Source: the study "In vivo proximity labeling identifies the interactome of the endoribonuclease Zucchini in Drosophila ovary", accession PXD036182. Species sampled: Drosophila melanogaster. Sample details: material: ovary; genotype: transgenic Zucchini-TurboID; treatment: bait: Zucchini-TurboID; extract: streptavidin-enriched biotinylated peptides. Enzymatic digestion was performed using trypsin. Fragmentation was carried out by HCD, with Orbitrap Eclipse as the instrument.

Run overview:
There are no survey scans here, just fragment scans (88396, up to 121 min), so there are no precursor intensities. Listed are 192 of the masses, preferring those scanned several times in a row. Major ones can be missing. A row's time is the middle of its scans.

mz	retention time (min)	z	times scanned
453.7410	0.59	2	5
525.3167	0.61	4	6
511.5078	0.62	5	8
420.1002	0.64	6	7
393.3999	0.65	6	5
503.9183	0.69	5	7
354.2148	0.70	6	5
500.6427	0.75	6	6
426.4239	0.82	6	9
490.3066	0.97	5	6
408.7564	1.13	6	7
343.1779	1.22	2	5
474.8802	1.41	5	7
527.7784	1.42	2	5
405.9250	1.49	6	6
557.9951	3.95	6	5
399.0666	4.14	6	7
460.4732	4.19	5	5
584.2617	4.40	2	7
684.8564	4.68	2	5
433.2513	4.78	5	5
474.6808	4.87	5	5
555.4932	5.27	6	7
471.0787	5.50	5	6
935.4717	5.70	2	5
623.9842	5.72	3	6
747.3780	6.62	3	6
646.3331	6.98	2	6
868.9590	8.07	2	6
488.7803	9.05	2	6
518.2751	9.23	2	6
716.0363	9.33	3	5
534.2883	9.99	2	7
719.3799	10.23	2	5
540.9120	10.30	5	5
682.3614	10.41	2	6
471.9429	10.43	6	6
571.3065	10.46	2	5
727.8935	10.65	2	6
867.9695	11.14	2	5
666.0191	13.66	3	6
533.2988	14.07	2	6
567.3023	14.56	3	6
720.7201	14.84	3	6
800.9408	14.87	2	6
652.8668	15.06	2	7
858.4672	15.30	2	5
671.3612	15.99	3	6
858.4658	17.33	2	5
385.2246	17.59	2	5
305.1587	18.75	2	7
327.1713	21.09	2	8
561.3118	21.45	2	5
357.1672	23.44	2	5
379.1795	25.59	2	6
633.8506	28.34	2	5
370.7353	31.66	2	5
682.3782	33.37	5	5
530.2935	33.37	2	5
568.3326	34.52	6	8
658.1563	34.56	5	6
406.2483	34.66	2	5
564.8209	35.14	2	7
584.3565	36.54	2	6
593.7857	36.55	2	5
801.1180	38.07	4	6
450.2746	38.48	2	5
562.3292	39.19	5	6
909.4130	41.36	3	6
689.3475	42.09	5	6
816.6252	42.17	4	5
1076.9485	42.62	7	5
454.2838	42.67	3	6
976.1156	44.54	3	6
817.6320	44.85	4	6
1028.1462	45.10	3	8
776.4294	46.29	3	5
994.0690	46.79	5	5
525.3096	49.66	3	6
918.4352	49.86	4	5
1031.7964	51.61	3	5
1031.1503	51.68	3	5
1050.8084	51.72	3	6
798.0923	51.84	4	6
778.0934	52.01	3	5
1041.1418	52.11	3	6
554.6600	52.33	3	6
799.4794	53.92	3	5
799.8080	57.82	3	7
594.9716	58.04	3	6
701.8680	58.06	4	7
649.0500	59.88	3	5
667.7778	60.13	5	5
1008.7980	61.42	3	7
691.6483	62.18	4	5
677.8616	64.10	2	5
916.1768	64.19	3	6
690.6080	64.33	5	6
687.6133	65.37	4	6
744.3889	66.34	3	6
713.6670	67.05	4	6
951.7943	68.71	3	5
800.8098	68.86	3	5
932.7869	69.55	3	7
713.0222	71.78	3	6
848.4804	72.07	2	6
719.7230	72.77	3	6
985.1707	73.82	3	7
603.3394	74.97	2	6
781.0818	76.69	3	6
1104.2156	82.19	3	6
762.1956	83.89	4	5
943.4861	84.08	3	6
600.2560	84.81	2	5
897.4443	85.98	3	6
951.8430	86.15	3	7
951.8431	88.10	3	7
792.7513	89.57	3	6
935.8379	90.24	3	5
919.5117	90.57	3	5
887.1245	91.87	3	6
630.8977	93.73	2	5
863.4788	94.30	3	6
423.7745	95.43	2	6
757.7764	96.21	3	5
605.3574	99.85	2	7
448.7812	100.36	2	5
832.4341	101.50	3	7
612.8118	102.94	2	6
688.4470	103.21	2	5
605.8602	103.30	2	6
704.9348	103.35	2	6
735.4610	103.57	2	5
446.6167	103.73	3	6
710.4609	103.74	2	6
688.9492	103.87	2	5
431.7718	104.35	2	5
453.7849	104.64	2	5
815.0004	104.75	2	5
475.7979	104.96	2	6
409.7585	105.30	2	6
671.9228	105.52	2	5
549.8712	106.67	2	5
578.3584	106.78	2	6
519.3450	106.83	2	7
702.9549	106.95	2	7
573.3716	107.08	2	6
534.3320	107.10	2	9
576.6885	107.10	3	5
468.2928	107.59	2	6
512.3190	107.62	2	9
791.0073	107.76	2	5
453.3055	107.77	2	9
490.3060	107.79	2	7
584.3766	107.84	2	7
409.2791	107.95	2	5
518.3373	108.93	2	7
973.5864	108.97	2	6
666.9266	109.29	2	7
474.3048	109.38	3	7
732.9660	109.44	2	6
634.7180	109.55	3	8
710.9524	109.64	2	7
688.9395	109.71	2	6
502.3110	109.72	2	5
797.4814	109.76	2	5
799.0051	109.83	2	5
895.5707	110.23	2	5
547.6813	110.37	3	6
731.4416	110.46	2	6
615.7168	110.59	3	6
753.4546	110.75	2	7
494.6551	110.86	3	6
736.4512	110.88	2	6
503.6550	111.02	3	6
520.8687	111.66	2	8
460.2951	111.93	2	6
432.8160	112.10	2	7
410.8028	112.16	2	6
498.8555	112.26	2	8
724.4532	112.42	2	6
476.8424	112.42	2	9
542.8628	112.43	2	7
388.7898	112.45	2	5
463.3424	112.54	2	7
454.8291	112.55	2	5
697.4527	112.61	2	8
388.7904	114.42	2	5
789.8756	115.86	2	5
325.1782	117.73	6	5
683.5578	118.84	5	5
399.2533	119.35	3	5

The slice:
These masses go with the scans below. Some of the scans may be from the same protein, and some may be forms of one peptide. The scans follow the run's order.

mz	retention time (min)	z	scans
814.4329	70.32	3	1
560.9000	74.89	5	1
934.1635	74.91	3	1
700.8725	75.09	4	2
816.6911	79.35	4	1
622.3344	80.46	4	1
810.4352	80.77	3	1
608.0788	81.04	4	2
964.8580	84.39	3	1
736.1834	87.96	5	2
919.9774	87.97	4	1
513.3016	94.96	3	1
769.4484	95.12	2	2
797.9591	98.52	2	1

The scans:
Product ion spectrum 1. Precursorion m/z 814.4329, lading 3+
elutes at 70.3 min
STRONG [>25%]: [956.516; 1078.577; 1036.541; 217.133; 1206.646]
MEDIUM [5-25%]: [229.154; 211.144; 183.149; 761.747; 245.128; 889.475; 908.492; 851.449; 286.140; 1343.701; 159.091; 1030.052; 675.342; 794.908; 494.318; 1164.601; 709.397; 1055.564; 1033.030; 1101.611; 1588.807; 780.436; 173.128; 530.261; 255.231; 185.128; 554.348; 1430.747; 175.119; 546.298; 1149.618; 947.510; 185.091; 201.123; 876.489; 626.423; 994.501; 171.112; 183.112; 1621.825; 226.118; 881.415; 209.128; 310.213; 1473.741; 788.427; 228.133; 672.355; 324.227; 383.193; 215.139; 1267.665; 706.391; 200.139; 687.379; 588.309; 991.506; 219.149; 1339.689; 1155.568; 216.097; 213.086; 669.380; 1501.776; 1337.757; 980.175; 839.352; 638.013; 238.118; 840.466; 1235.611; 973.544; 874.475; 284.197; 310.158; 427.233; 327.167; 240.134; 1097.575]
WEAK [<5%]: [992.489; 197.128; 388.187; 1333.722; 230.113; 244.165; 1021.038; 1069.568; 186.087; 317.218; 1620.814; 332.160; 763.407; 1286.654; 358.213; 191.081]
Best hit: IGDPFPLLSASHGIFTIEQGVSR (confidence 99%)
Protein: Golgi pH regulator (GPHR, Q3ZAN1)
Ion assignments: [(171.112, "b_2"), (173.128, "int(LS-CO)"), (175.119, "y_1"), (183.112, "int(LS-H2O)"), (183.149, "int(PL-CO)"), (185.091, "int(DP-CO)"), (186.087, "int(QG)"), (197.128, "int(TI-H2O)"), (201.123, "int(LS)"), (211.144, "int(PL)"), (213.086, "int(DP)"), (215.139, "int(TI)"), (217.133, "int(PF-CO)"), (245.128, "int(PF)"), (286.140, "b_3"), (324.227, "int(PLL)"), (358.213, "int(FPL)"), (383.193, "b_4"), (530.261, "b_5"), (546.298, "y_5"), (672.355, "y_12²⁺"), (675.342, "y_6"), (788.427, "y_7"), (794.908, "y_15²⁺"), (851.449, "y_16²⁺"), (889.475, "y_8"), (947.510, "y_18-H2O²⁺"), (956.516, "y_18²⁺"), (1021.038, "y_19-H2O²⁺"), (1030.052, "y_19²⁺"), (1036.541, "y_9"), (1069.568, "y_20-H2O²⁺"), (1078.577, "y_20²⁺"), (1149.618, "y_10"), (1164.601, "y_22²⁺"), (1206.646, "y_11"), (1343.701, "y_12"), (1430.747, "y_13"), (1501.776, "y_14"), (1588.807, "y_15")]

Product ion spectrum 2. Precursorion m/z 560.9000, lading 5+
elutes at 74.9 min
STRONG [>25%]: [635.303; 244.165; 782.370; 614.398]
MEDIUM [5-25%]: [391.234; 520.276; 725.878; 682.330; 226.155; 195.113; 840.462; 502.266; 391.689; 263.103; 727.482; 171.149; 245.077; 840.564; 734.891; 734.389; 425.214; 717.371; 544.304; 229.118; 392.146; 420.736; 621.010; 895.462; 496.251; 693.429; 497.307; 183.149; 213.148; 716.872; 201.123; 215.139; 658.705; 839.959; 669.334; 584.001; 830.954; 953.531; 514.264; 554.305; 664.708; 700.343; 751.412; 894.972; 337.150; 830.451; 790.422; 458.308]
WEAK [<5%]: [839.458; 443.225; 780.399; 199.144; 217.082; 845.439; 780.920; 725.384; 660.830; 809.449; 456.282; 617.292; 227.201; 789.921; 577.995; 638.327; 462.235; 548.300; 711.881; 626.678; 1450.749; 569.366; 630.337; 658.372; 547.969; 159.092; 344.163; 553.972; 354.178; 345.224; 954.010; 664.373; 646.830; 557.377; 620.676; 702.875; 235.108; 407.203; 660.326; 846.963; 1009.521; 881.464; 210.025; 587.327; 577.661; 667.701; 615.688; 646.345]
Best hit: ENKAAWKAQYFIKVVELFDEFPK (confidence 99%)
Protein: Large ribosomal subunit protein uL10 (RpLP0, P19889)
Ion assignments: [(159.092, "imm. W"), (171.149, "int(VV-CO)"), (199.144, "int(VV)"), (201.123, "int(VE-CO)"), (217.082, "int(DE-CO)"), (226.155, "y_2-H2O"), (229.118, "int(VE)"), (235.108, "int(FD-CO)"), (244.165, "y_2"), (245.077, "int(DE)"), (263.103, "int(FD)"), (354.178, "b_3-H2O"), (391.234, "y_3"), (391.689, "y_6²⁺"), (392.146, "int(FDE)"), (425.214, "b_4-H2O"), (443.225, "b_4"), (456.282, "int(KVVE)"), (496.251, "b_5-H2O"), (502.266, "y_4-H2O"), (514.264, "b_5"), (520.276, "y_4"), (617.292, "y_5-H2O"), (635.303, "y_5"), (660.326, "b_11-H2O²⁺"), (660.830, "b_11-H2O²⁺+i"), (669.334, "b_11²⁺"), (682.330, "b_6-H2O"), (700.343, "b_6"), (716.872, "b_12-H2O²⁺"), (717.371, "b_12-NH3²⁺"), (725.878, "b_12²⁺"), (780.920, "b_13-H2O²⁺"), (782.370, "y_6"), (789.921, "b_13²⁺"), (790.422, "b_13²⁺+i"), (830.451, "b_14-H2O²⁺"), (830.954, "b_14-H2O²⁺+i"), (839.458, "b_14²⁺"), (839.959, "b_14²⁺+i"), (881.464, "b_8-H2O"), (895.462, "y_7"), (1009.521, "b_9-H2O"), (1450.749, "b_12")]
Likely co-fragmented peptide: SAKPIPVM[+15.9949]ILGVLIGR/3 at m/z 560.68, with y_3 345.224, y_4 458.308, b_5 497.307, y_5 557.377, y_6 614.398, b_7 693.429, y_7 727.482, b_8 840.462, y_8 840.564

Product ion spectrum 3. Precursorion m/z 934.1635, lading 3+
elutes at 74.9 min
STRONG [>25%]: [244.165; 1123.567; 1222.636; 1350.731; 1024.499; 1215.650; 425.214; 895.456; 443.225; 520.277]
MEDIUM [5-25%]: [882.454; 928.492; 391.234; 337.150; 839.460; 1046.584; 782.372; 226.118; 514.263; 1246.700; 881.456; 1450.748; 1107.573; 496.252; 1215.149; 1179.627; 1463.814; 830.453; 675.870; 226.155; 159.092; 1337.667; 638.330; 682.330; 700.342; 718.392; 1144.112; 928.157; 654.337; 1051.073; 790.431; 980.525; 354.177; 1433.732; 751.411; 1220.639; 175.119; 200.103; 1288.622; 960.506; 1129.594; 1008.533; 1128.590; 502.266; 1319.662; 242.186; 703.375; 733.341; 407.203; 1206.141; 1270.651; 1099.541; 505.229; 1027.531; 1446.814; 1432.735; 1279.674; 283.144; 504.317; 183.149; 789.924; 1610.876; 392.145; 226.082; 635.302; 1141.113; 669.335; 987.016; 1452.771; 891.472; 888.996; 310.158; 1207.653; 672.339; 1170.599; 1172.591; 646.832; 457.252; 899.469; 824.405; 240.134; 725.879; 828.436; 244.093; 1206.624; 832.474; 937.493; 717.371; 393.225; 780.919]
Same neutral mass as scan 2, in a different charge state and at about the same time. Shared peaks include scan 2's b_13²⁺, b_14²⁺, y_2, y_3, y_4, y_5, y_6 and y_7.
Best hit: ENKAAWKAQYFIKVVELFDEFPK (confidence 99%)
Protein: Large ribosomal subunit protein uL10 (RpLP0, P19889)
Ion assignments: [(159.092, "imm. W"), (200.103, "int(AQ)"), (226.082, "b_2-H2O"), (226.155, "y_2-H2O"), (242.186, "int(IK)"), (244.093, "b_2"), (244.165, "y_2"), (354.177, "b_3-H2O"), (391.234, "y_3"), (392.145, "int(FDE)"), (425.214, "b_4-H2O"), (443.225, "b_4"), (457.252, "int(KAAW)"), (496.252, "b_5-H2O"), (502.266, "y_4-H2O"), (505.229, "int(ELFD)"), (514.263, "b_5"), (520.277, "y_4"), (635.302, "y_5"), (669.335, "b_11²⁺"), (675.870, "y_11²⁺"), (682.330, "b_6-H2O"), (700.342, "b_6"), (717.371, "b_12-NH3²⁺"), (725.879, "b_12²⁺"), (780.919, "b_13-H2O²⁺"), (782.372, "y_6"), (789.924, "b_13²⁺"), (790.431, "b_13²⁺+i"), (828.436, "b_7"), (830.453, "b_14-H2O²⁺"), (839.460, "b_14²⁺"), (881.456, "b_8-H2O"), (882.454, "b_8-NH3"), (888.996, "b_15²⁺"), (895.456, "y_7"), (899.469, "b_8"), (928.157, "precursor-H2O³⁺"), (928.492, "precursor-NH3³⁺"), (987.016, "y_16²⁺"), (1024.499, "y_8"), (1027.531, "b_9"), (1051.073, "y_17²⁺"), (1123.567, "y_9"), (1141.113, "b_19²⁺"), (1144.112, "y_18²⁺"), (1172.591, "b_10-H2O"), (1179.627, "y_19²⁺"), (1206.141, "y_20-H2O²⁺"), (1215.149, "y_20²⁺"), (1215.650, "y_20²⁺+i"), (1222.636, "y_10"), (1270.651, "b_21-NH3²⁺"), (1319.662, "b_11-H2O"), (1337.667, "b_11"), (1350.731, "y_11"), (1432.735, "b_12-H2O"), (1433.732, "b_12-NH3"), (1450.748, "b_12"), (1463.814, "y_12"), (1610.876, "y_13")]

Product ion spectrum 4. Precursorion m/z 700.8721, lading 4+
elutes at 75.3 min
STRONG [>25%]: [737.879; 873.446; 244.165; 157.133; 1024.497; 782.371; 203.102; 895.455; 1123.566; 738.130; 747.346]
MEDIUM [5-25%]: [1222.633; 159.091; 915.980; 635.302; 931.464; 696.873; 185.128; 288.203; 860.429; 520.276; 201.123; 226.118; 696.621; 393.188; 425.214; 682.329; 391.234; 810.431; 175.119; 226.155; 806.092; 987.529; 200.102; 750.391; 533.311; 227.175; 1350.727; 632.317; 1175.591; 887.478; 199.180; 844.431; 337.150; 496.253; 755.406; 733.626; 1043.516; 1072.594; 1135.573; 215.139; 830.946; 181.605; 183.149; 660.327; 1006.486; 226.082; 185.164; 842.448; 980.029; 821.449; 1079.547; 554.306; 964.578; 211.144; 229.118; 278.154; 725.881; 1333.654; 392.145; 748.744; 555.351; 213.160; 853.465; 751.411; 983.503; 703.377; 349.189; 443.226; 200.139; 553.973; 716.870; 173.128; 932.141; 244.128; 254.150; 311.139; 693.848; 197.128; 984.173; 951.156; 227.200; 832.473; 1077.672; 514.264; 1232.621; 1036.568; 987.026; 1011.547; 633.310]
Same neutral mass as scan 2, in a different charge state and at about the same time. Shared peaks include that scan's b_5, b_12²⁺, y_2, y_3, y_4, y_5, y_6 and y_7.
Best hit: ENKAAWKAQYFIKVVELFDEFPK (confidence 99%)
Protein: Large ribosomal subunit protein uL10 (RpLP0, P19889)
Ion assignments: [(159.091, "imm. W"), (226.082, "b_2-H2O"), (226.155, "y_2-H2O"), (244.165, "y_2"), (391.234, "y_3"), (392.145, "int(FDE)"), (425.214, "b_4-H2O"), (443.226, "b_4"), (496.253, "b_5-H2O"), (514.264, "b_5"), (520.276, "y_4"), (635.302, "y_5"), (660.327, "b_11-H2O²⁺"), (682.329, "b_6-H2O"), (696.621, "precursor-NH3⁴⁺"), (696.873, "precursor-NH3⁴⁺+i"), (716.870, "b_12-H2O²⁺"), (725.881, "b_12²⁺"), (782.371, "y_6"), (810.431, "y_20³⁺"), (830.946, "b_14-NH3²⁺"), (887.478, "y_14²⁺"), (895.455, "y_7"), (987.026, "y_16²⁺"), (987.529, "y_16²⁺+i"), (1006.486, "y_8-H2O"), (1024.497, "y_8"), (1123.566, "y_9"), (1222.633, "y_10"), (1350.727, "y_11")]

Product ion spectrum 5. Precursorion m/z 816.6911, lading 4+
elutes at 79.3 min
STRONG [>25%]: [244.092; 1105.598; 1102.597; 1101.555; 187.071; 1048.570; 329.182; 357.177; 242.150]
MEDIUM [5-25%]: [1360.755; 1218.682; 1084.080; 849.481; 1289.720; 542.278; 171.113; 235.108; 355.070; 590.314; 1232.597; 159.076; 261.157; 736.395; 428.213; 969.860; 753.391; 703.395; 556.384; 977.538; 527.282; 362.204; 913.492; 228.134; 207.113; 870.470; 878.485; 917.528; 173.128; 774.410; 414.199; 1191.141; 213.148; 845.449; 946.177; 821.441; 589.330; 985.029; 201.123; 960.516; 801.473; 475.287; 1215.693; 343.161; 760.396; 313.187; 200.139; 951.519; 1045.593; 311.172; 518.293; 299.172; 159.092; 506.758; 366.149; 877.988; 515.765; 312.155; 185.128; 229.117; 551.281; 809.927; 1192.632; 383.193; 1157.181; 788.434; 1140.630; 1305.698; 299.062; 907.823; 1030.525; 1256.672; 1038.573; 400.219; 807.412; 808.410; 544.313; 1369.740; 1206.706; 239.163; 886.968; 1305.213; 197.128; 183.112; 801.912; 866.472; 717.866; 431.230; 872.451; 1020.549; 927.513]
Best hit: DAGIAVQDITLAGHSVGANIAALGAQLFAKENK (confidence 99%)
Protein: MIP10746p (CG10163-RA, C4XVI9)
Ion assignments: [(159.076, "a_2"), (171.113, "int(GI)"), (185.128, "int(IA)"), (187.071, "b_2"), (200.139, "int(AK)"), (201.123, "int(DI-CO)"), (228.134, "int(VQ)"), (229.117, "int(DI)"), (242.150, "int(QL)"), (244.092, "b_3"), (261.157, "y_2"), (299.172, "int(AVQ)"), (313.187, "int(AQL)"), (329.182, "a_4"), (343.161, "int(VQD)"), (357.177, "b_4"), (400.219, "a_5"), (414.199, "int(AVQD)"), (428.213, "b_5"), (518.293, "y_4"), (527.282, "b_6"), (589.330, "y_5"), (736.395, "y_6"), (821.441, "y_16-NH3²⁺"), (849.481, "y_7"), (870.470, "y_26³⁺"), (946.177, "y_28³⁺"), (951.519, "y_19²⁺"), (960.516, "y_8-NH3"), (969.860, "y_29³⁺"), (977.538, "y_8"), (1048.570, "y_9"), (1084.080, "y_22²⁺"), (1105.598, "y_10"), (1140.630, "y_23²⁺"), (1191.141, "y_24²⁺"), (1218.682, "y_11"), (1289.720, "y_12"), (1305.213, "y_26²⁺"), (1360.755, "y_13")]

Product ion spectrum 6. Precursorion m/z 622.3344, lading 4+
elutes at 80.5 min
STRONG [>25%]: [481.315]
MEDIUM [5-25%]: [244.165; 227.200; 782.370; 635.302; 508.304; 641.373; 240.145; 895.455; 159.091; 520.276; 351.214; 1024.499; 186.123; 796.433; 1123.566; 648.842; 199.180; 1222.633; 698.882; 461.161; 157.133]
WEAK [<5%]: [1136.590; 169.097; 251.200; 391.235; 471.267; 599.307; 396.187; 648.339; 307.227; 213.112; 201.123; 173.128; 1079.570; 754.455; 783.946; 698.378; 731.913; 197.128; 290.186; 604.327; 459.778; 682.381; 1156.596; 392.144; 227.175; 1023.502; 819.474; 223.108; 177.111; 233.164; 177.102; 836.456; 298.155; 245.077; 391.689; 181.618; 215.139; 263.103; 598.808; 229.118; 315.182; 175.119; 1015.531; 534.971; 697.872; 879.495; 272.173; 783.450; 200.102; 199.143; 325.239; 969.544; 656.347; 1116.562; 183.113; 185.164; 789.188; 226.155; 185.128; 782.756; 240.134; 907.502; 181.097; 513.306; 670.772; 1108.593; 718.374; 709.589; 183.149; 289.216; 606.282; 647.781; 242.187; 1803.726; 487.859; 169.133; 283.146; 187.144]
Best hit: none found

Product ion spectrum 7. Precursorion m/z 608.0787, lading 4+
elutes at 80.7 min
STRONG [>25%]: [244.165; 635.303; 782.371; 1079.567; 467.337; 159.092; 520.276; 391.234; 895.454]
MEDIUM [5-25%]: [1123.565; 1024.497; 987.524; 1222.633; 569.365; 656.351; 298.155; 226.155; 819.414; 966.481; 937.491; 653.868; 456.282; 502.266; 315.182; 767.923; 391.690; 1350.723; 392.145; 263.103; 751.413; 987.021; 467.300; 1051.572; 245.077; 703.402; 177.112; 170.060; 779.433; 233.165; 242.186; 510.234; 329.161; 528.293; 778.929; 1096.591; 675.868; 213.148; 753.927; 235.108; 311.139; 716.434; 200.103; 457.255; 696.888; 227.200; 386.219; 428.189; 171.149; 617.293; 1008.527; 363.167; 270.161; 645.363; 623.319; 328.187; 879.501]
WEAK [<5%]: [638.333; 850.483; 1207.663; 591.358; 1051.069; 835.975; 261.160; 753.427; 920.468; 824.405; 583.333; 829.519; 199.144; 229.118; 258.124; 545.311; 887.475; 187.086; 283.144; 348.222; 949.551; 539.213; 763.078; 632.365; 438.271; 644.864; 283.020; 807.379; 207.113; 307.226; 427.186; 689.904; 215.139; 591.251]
Against scan 4, this peptide measures about 371.17 Da lighter. Recurring here: scan 4's y_6, y_7, y_8, y_9, y_10, y_11, y_14²⁺ and y_16²⁺.
Best hit: AAWKAQYFIKVVELFDEFPK (confidence 99%)
Protein: Large ribosomal subunit protein uL10 (RpLP0, P19889)
Ion assignments: [(159.092, "imm. W"), (171.149, "int(VV-CO)"), (199.144, "int(VV)"), (200.103, "int(AQ)"), (226.155, "y_2-H2O"), (229.118, "int(VE)"), (233.165, "int(FI-CO)"), (235.108, "int(FD-CO)"), (242.186, "int(IK)"), (244.165, "y_2"), (245.077, "int(DE)"), (258.124, "int(AW)"), (261.160, "int(FI)"), (263.103, "int(FD)"), (283.144, "int(YF-CO)"), (311.139, "int(YF)"), (315.182, "int(WK)"), (328.187, "int(VVE)"), (329.161, "b_3"), (363.167, "int(AQY)"), (386.219, "int(AWK)"), (391.234, "y_3"), (391.690, "y_6²⁺"), (392.145, "int(FDE)"), (456.282, "int(KVVE)"), (457.255, "b_4"), (502.266, "y_4-H2O"), (510.234, "int(AQYF)"), (520.276, "y_4"), (528.293, "b_5"), (539.213, "int(FDEF)"), (617.293, "y_5-H2O"), (635.303, "y_5"), (644.864, "b_11-H2O²⁺"), (645.363, "b_11-H2O²⁺+i"), (653.868, "b_11²⁺"), (656.351, "b_6"), (675.868, "y_11²⁺"), (703.402, "b_12²⁺"), (763.078, "y_18³⁺"), (767.923, "b_13²⁺"), (782.371, "y_6"), (819.414, "b_7"), (887.475, "y_14²⁺"), (895.454, "y_7"), (966.481, "b_8"), (987.021, "y_16²⁺"), (987.524, "y_16²⁺+i"), (1024.497, "y_8"), (1051.069, "y_17²⁺"), (1051.572, "a_9"), (1079.567, "b_9"), (1123.565, "y_9"), (1207.663, "b_10"), (1222.633, "y_10"), (1350.723, "y_11")]

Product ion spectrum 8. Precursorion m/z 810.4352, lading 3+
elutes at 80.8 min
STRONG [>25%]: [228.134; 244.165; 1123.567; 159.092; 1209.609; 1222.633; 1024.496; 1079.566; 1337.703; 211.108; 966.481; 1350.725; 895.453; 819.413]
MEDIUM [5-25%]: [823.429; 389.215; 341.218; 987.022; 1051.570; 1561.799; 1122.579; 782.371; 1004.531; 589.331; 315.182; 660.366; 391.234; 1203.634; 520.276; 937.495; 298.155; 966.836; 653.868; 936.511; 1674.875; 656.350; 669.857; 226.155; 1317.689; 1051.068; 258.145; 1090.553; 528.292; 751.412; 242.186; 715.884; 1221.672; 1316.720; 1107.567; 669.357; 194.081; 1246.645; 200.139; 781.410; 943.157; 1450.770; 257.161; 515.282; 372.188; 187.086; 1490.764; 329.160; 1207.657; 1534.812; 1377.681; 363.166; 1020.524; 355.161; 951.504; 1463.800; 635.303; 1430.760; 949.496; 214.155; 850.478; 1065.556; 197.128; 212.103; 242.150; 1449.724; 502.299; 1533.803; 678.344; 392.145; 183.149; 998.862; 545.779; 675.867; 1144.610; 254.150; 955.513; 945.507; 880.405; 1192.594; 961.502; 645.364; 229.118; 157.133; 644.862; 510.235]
The same neutral mass as scan 7, at another charge and at about the same time. Shared peaks include scan 7's y_7, y_8, y_9, y_10, y_11, y_11²⁺, y_16²⁺ and y_17²⁺.
Best hit: AAWKAQYFIKVVELFDEFPK (confidence 99%)
Protein: Large ribosomal subunit protein uL10 (RpLP0, P19889)
Ion assignments: [(159.092, "imm. W"), (226.155, "y_2-H2O"), (244.165, "y_2"), (329.160, "b_3"), (363.166, "int(AQY)"), (391.234, "y_3"), (392.145, "int(FDE)"), (510.235, "int(AQYF)"), (520.276, "y_4"), (528.292, "b_5"), (635.303, "y_5"), (644.862, "b_11-H2O²⁺"), (645.364, "b_11-H2O²⁺+i"), (653.868, "b_11²⁺"), (656.350, "b_6"), (675.867, "y_11²⁺"), (782.371, "y_6"), (819.413, "b_7"), (895.453, "y_7"), (951.504, "y_15²⁺"), (955.513, "b_16²⁺"), (966.481, "b_8"), (987.022, "y_16²⁺"), (1024.496, "y_8"), (1051.068, "y_17²⁺"), (1051.570, "a_9"), (1079.566, "b_9"), (1123.567, "y_9"), (1207.657, "b_10"), (1222.633, "y_10"), (1350.725, "y_11"), (1463.800, "y_12")]
Likely co-fragmented peptide: VQLASAVEAERYILNMIKSGEIYASINQK/4 at m/z 810.43, with b_2 228.134, b_3 341.218, y_3 389.215, y_4 502.299, y_5 589.331, y_6 660.366, y_7 823.429, y_8 936.511, y_9 1065.556, y_10 1122.579, y_11 1209.609, y_12 1337.703, b_13 1430.760

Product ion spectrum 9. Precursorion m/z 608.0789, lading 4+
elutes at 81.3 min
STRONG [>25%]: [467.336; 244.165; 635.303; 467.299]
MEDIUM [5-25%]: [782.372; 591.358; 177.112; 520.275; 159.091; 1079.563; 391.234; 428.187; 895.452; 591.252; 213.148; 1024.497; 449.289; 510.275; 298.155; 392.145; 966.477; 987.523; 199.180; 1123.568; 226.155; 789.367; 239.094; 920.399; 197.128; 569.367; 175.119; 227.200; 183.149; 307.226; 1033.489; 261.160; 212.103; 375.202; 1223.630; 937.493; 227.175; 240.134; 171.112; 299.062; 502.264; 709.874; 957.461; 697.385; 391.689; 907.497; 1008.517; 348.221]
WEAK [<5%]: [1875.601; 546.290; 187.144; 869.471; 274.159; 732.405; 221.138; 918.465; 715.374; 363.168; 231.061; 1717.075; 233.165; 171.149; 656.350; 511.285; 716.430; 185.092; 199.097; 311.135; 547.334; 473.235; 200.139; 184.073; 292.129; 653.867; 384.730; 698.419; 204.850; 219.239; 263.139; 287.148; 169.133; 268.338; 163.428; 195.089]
Same precursor as scan 7. The peaks in common include scan 7's y_3, y_4, y_5, y_6, y_6²⁺, y_7, y_8 and y_9.
Best hit: AAWKAQYFIKVVELFDEFPK (confidence 99%)
Protein: Large ribosomal subunit protein uL10 (RpLP0, P19889)
Ion assignments: [(159.091, "imm. W"), (226.155, "y_2-H2O"), (244.165, "y_2"), (363.168, "int(AQY)"), (391.234, "y_3"), (391.689, "y_6²⁺"), (392.145, "int(FDE)"), (502.264, "y_4-H2O"), (510.275, "b_5-H2O"), (520.275, "y_4"), (635.303, "y_5"), (653.867, "b_11²⁺"), (656.350, "b_6"), (732.405, "y_12²⁺"), (782.372, "y_6"), (895.452, "y_7"), (966.477, "b_8"), (1024.497, "y_8"), (1079.563, "b_9"), (1123.568, "y_9")]

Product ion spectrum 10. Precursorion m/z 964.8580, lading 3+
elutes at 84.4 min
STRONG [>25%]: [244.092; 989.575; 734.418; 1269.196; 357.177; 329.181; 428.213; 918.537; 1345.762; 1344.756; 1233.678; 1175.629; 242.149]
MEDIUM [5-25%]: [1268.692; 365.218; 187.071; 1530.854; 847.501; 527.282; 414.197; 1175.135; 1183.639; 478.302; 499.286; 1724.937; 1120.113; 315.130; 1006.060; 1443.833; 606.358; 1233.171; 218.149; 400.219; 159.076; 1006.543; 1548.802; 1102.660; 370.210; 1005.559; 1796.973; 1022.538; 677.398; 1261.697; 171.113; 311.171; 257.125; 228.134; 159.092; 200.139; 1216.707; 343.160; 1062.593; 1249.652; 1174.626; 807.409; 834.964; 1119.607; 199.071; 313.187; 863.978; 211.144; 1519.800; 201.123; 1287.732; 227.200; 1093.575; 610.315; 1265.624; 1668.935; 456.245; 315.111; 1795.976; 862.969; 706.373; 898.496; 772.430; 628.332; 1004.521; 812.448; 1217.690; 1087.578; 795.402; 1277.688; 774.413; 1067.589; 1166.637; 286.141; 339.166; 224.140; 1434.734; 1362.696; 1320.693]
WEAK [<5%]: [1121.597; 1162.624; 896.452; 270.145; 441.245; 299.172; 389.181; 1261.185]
Relative to scan 5, the neutral mass is about 371.18 Da lighter. The peaks in common include scan 5's b_2, b_3, b_4, b_5 and b_6. Shifted by that mass: that scan's y_5 to 218.149 (y_2 here), y_6 to 365.218 (y_3 here), y_7 to 478.302 (y_4 here), y_8 to 606.358 (y_5 here), y_9 to 677.398 (y_6 here).
Best hit: DAGIAVQDITLAGHSVGANIAALGAQLFAK (confidence 99%)
Protein: MIP10746p (CG10163-RA, C4XVI9)
Ion assignments: [(159.076, "a_2"), (171.113, "int(GI)"), (187.071, "b_2"), (200.139, "y_2-H2O"), (201.123, "y_2-NH3"), (218.149, "y_2"), (228.134, "int(VQ)"), (242.149, "int(QL)"), (244.092, "b_3"), (257.125, "int(GAQ)"), (299.172, "int(AVQ)"), (313.187, "int(AQL)"), (329.181, "a_4"), (339.166, "b_4-H2O"), (343.160, "int(VQD)"), (357.177, "b_4"), (365.218, "y_3"), (370.210, "int(ANIA)"), (400.219, "a_5"), (414.197, "int(AVQD)"), (428.213, "b_5"), (456.245, "int(VQDI)"), (478.302, "y_4"), (499.286, "a_6"), (527.282, "b_6"), (606.358, "y_5"), (677.398, "y_6"), (734.418, "y_7"), (847.501, "y_8"), (862.969, "y_18²⁺"), (898.496, "y_19²⁺"), (918.537, "y_9"), (989.575, "y_10"), (1005.559, "y_21²⁺"), (1006.060, "y_21²⁺+i"), (1102.660, "y_11"), (1119.607, "y_23²⁺"), (1120.113, "y_23²⁺+i"), (1174.626, "y_24-H2O²⁺"), (1175.135, "y_24-NH3²⁺"), (1175.629, "y_24-NH3²⁺+i"), (1183.639, "y_24²⁺"), (1216.707, "y_12"), (1233.171, "y_25²⁺"), (1233.678, "y_25²⁺+i"), (1268.692, "y_26²⁺"), (1269.196, "y_26²⁺+i"), (1287.732, "y_13"), (1344.756, "y_14"), (1345.762, "y_14+i"), (1362.696, "b_14"), (1443.833, "y_15"), (1530.854, "y_16"), (1548.802, "b_16"), (1724.937, "y_18"), (1795.976, "y_19"), (1796.973, "y_19+i")]

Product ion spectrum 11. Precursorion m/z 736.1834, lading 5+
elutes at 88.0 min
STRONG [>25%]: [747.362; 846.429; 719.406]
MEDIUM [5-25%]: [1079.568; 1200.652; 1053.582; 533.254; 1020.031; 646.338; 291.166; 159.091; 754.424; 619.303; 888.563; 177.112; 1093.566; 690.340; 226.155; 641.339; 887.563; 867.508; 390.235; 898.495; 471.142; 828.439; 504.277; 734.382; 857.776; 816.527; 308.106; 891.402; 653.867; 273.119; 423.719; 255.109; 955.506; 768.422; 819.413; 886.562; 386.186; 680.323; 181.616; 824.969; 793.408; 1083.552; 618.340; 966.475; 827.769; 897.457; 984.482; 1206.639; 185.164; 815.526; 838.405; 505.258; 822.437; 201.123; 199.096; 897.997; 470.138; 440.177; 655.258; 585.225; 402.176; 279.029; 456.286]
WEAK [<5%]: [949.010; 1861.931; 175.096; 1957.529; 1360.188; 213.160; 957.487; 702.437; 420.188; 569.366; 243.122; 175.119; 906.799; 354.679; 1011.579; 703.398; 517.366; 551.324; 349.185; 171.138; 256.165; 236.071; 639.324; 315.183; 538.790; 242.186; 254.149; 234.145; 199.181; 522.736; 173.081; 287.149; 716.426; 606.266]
Relative to scan 9, this peptide measures about 1247.59 Da heavier. Recurring here: scan 9's b_8, b_9 and b_11²⁺.
Best hit: AAWKAQYFIKVVELFDEFPKC[+57.0215]FIVGADNVGSK (confidence 99%)
Protein: Large ribosomal subunit protein uL10 (RpLP0, P19889)
Ion assignments: [(159.091, "imm. W"), (234.145, "y_2"), (291.166, "y_3"), (386.186, "int(PKC[+57.0215])"), (390.235, "y_4"), (423.719, "y_9²⁺"), (504.277, "y_5"), (533.254, "int(FPKC[+57.0215])"), (619.303, "y_6"), (639.324, "b_6-NH3"), (646.338, "int(PKC[+57.0215]FI)"), (653.867, "b_11²⁺"), (690.340, "y_7"), (703.398, "b_12²⁺"), (747.362, "y_8"), (819.413, "b_7"), (846.429, "y_9"), (857.776, "b_21³⁺"), (897.997, "b_15²⁺"), (898.495, "b_15²⁺+i"), (906.799, "b_22³⁺"), (955.506, "b_16²⁺"), (966.475, "b_8"), (1020.031, "b_17²⁺"), (1079.568, "b_9"), (1093.566, "b_18²⁺")]

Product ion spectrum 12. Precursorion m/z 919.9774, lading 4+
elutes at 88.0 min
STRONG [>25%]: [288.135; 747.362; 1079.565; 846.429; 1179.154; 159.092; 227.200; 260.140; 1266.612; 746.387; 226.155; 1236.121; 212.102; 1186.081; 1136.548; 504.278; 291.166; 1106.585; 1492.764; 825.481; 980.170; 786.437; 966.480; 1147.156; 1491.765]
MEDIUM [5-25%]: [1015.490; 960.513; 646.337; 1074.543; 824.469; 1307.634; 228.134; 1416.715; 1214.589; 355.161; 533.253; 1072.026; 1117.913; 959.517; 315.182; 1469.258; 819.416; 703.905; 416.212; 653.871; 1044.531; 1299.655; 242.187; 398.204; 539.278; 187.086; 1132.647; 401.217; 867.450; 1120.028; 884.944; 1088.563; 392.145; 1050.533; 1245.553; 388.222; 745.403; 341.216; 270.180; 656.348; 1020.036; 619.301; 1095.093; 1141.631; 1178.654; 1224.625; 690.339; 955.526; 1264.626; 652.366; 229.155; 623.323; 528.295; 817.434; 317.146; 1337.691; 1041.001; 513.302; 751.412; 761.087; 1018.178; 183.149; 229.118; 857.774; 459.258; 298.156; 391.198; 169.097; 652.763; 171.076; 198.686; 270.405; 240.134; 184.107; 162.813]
The same neutral mass as scan 11, at another charge and at about the same time. The peaks in common include that scan's b_17²⁺, b_21³⁺, y_3, y_5, y_6, y_7, y_8 and y_9.
Best hit: AAWKAQYFIKVVELFDEFPKC[+57.0215]FIVGADNVGSK (confidence 99%)
Protein: Large ribosomal subunit protein uL10 (RpLP0, P19889)
Ion assignments: [(159.092, "imm. W"), (228.134, "int(VGA)"), (270.180, "int(IVG)"), (291.166, "y_3"), (341.216, "int(IVGA)"), (392.145, "int(FDE)"), (504.278, "y_5"), (528.295, "b_5"), (533.253, "int(FPKC[+57.0215])"), (619.301, "y_6"), (646.337, "int(PKC[+57.0215]FI)"), (653.871, "b_11²⁺"), (656.348, "b_6"), (690.339, "y_7"), (745.403, "int(PKC[+57.0215]FIV)"), (746.387, "y_14²⁺"), (747.362, "y_8"), (819.416, "b_7"), (824.469, "b_14²⁺"), (846.429, "y_9"), (857.774, "b_21³⁺"), (955.526, "b_16²⁺"), (959.517, "y_10"), (960.513, "y_10+i"), (966.480, "b_8"), (1015.490, "y_18²⁺"), (1020.036, "b_17²⁺"), (1050.533, "y_27³⁺"), (1072.026, "y_19²⁺"), (1079.565, "b_9"), (1088.563, "y_11-H2O"), (1106.585, "y_11"), (1136.548, "y_20²⁺"), (1186.081, "y_21²⁺"), (1266.612, "y_12"), (1299.655, "y_23²⁺"), (1491.765, "y_14"), (1492.764, "y_14+i")]

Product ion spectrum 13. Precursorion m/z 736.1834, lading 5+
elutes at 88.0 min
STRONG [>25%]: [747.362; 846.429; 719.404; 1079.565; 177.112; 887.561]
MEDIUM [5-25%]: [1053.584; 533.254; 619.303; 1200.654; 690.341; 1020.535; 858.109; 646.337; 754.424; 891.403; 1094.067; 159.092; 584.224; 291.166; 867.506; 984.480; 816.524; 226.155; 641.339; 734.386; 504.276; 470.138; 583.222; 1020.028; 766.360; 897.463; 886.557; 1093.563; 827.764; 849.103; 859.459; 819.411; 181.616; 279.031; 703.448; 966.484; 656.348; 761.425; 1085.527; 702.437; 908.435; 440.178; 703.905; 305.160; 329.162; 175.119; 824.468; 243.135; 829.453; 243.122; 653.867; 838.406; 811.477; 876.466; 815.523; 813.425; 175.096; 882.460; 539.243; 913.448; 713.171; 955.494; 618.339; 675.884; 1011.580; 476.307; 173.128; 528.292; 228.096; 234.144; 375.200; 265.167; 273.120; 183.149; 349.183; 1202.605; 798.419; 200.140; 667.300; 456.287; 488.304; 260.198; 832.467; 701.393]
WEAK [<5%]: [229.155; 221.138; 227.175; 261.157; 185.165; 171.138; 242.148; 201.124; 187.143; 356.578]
The same precursor as scan 11 and at about the same time. Shared peaks include that scan's b_18²⁺, y_2, y_3, y_5, y_6, y_7, y_8 and y_9.
Best hit: AAWKAQYFIKVVELFDEFPKC[+57.0215]FIVGADNVGSK (confidence 99%)
Protein: Large ribosomal subunit protein uL10 (RpLP0, P19889)
Ion assignments: [(159.092, "imm. W"), (234.144, "y_2"), (291.166, "y_3"), (329.162, "b_3"), (504.276, "y_5"), (528.292, "b_5"), (533.254, "int(FPKC[+57.0215])"), (619.303, "y_6"), (646.337, "int(PKC[+57.0215]FI)"), (653.867, "b_11²⁺"), (656.348, "b_6"), (690.341, "y_7"), (747.362, "y_8"), (819.411, "b_7"), (824.468, "b_14²⁺"), (846.429, "y_9"), (966.484, "b_8"), (1020.028, "b_17²⁺"), (1020.535, "b_17²⁺+i"), (1079.565, "b_9"), (1093.563, "b_18²⁺"), (1094.067, "b_18²⁺+i"), (1202.605, "y_31³⁺")]

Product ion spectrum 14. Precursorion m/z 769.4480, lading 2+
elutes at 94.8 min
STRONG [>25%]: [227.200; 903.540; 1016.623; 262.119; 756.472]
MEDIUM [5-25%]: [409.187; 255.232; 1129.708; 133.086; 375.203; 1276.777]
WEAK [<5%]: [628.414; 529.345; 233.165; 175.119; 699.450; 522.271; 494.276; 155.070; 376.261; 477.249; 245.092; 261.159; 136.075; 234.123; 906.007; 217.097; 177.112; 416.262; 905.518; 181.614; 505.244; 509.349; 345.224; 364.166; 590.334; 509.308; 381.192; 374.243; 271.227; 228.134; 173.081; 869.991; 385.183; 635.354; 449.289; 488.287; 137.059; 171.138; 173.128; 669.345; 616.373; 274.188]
Best hit: FNFILFGAVIAAVR (confidence 99%)
Protein: RH17559p (Tom5, Q8IRD0)
Ion assignments: [(175.119, "y_1"), (228.134, "int(GAV)"), (233.165, "int(FI-CO)"), (234.123, "a_2"), (245.092, "b_2-NH3"), (261.159, "int(FI)"), (262.119, "b_2"), (274.188, "y_2"), (345.224, "y_3"), (374.243, "int(FIL)"), (375.203, "int(NFI)"), (381.192, "a_3"), (409.187, "b_3"), (416.262, "y_4"), (488.287, "int(NFIL)"), (494.276, "a_4"), (505.244, "b_4-NH3"), (522.271, "b_4"), (529.345, "y_5"), (628.414, "y_6"), (635.354, "b_5"), (699.450, "y_7"), (756.472, "y_8"), (903.540, "y_9"), (1016.623, "y_10"), (1129.708, "y_11"), (1276.777, "y_12")]

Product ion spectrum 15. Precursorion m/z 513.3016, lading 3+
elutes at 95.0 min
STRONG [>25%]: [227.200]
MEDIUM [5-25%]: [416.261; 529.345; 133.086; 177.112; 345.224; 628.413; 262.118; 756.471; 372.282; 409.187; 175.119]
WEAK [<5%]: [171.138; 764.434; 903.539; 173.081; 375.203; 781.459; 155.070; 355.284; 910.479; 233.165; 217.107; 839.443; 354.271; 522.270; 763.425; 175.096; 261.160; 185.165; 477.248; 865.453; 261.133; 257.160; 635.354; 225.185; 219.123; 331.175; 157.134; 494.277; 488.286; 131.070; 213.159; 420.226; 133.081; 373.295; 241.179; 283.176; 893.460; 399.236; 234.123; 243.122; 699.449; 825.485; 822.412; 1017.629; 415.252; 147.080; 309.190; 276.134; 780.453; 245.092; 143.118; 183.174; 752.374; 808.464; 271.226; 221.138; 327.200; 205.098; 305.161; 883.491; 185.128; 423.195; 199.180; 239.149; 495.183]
The same neutral mass as scan 14, in a different charge state and at about the same time. The peaks in common include scan 14's y_1, y_3, y_4, y_5, y_6, y_7, y_8 and y_9.
Best hit: FNFILFGAVIAAVR (confidence 99%)
Protein: RH17559p (Tom5, Q8IRD0)
Ion assignments: [(175.119, "y_1"), (234.123, "a_2"), (245.092, "b_2-NH3"), (257.160, "y_2-NH3"), (262.118, "b_2"), (276.134, "int(FGA)"), (345.224, "y_3"), (375.203, "int(NFI)"), (399.236, "y_4-NH3"), (409.187, "b_3"), (416.261, "y_4"), (488.286, "int(NFIL)"), (494.277, "a_4"), (522.270, "b_4"), (529.345, "y_5"), (628.413, "y_6"), (635.354, "b_5"), (699.449, "y_7"), (756.471, "y_8"), (822.412, "b_7-NH3"), (839.443, "b_7"), (893.460, "b_8-NH3"), (903.539, "y_9"), (910.479, "b_8")]

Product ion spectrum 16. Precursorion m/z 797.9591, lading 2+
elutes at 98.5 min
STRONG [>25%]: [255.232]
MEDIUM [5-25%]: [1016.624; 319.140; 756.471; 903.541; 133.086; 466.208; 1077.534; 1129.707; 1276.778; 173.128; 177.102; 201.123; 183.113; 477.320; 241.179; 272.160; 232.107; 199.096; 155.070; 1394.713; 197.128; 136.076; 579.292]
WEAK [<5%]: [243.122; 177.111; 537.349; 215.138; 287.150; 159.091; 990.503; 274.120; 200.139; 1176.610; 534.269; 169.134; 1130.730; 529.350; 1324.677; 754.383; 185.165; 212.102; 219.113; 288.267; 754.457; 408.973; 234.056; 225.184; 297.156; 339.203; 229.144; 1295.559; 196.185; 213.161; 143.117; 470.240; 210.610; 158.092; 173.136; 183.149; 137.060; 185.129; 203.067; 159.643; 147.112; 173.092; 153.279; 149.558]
Best hit: [+57.0215]-FNFILFGAVIAAVR (confidence 40%)
Protein: RH17559p (Tom5, Q8IRD0), if the peptide is right
Ion assignments: [(158.092, "y_1-NH3"), (177.102, "a_1"), (319.140, "b_2"), (466.208, "b_3"), (529.350, "y_5"), (579.292, "b_4"), (756.471, "y_8"), (903.541, "y_9"), (1016.624, "y_10"), (1129.707, "y_11"), (1276.778, "y_12")]

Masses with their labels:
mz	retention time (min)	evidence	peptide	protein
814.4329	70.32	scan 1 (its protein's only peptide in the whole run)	IGDPFPLLSASHGIFTIEQGVSR	GPHR (rests on one peptide)
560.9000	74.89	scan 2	ENKAAWKAQYFIKVVELFDEFPK	RpLP0
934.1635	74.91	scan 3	ENKAAWKAQYFIKVVELFDEFPK	RpLP0
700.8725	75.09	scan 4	ENKAAWKAQYFIKVVELFDEFPK	RpLP0
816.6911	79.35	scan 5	DAGIAVQDITLAGHSVGANIAALGAQLFAKENK	MIP10746p (C4XVI9)
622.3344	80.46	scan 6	unknown	-
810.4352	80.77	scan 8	AAWKAQYFIKVVELFDEFPK	RpLP0
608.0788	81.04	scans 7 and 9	AAWKAQYFIKVVELFDEFPK	RpLP0
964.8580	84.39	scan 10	DAGIAVQDITLAGHSVGANIAALGAQLFAK	MIP10746p (C4XVI9)
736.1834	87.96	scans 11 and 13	AAWKAQYFIKVVELFDEFPKC[+57.0215]FIVGADNVGSK	RpLP0
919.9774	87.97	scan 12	AAWKAQYFIKVVELFDEFPKC[+57.0215]FIVGADNVGSK	RpLP0
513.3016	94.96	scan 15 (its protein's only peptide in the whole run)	FNFILFGAVIAAVR	Tom5 (rests on one peptide)
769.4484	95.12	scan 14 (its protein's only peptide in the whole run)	FNFILFGAVIAAVR	Tom5 (rests on one peptide)
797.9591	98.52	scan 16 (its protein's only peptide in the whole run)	[+57.0215]-FNFILFGAVIAAVR (only a guess)	Tom5, if the peptide is right (rests on one peptide)

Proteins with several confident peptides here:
- Scans 2, 3, 4, 7, 8, 9, 11, 12 and 13: 3 peptides of Large ribosomal subunit protein uL10 (RpLP0, P19889). These scans cover residues 4-38 of its 317 residues.
- Scans 5 and 10: 2 peptides of MIP10746p (CG10163-RA, C4XVI9). These scans cover residues 183-215 of its 378 residues.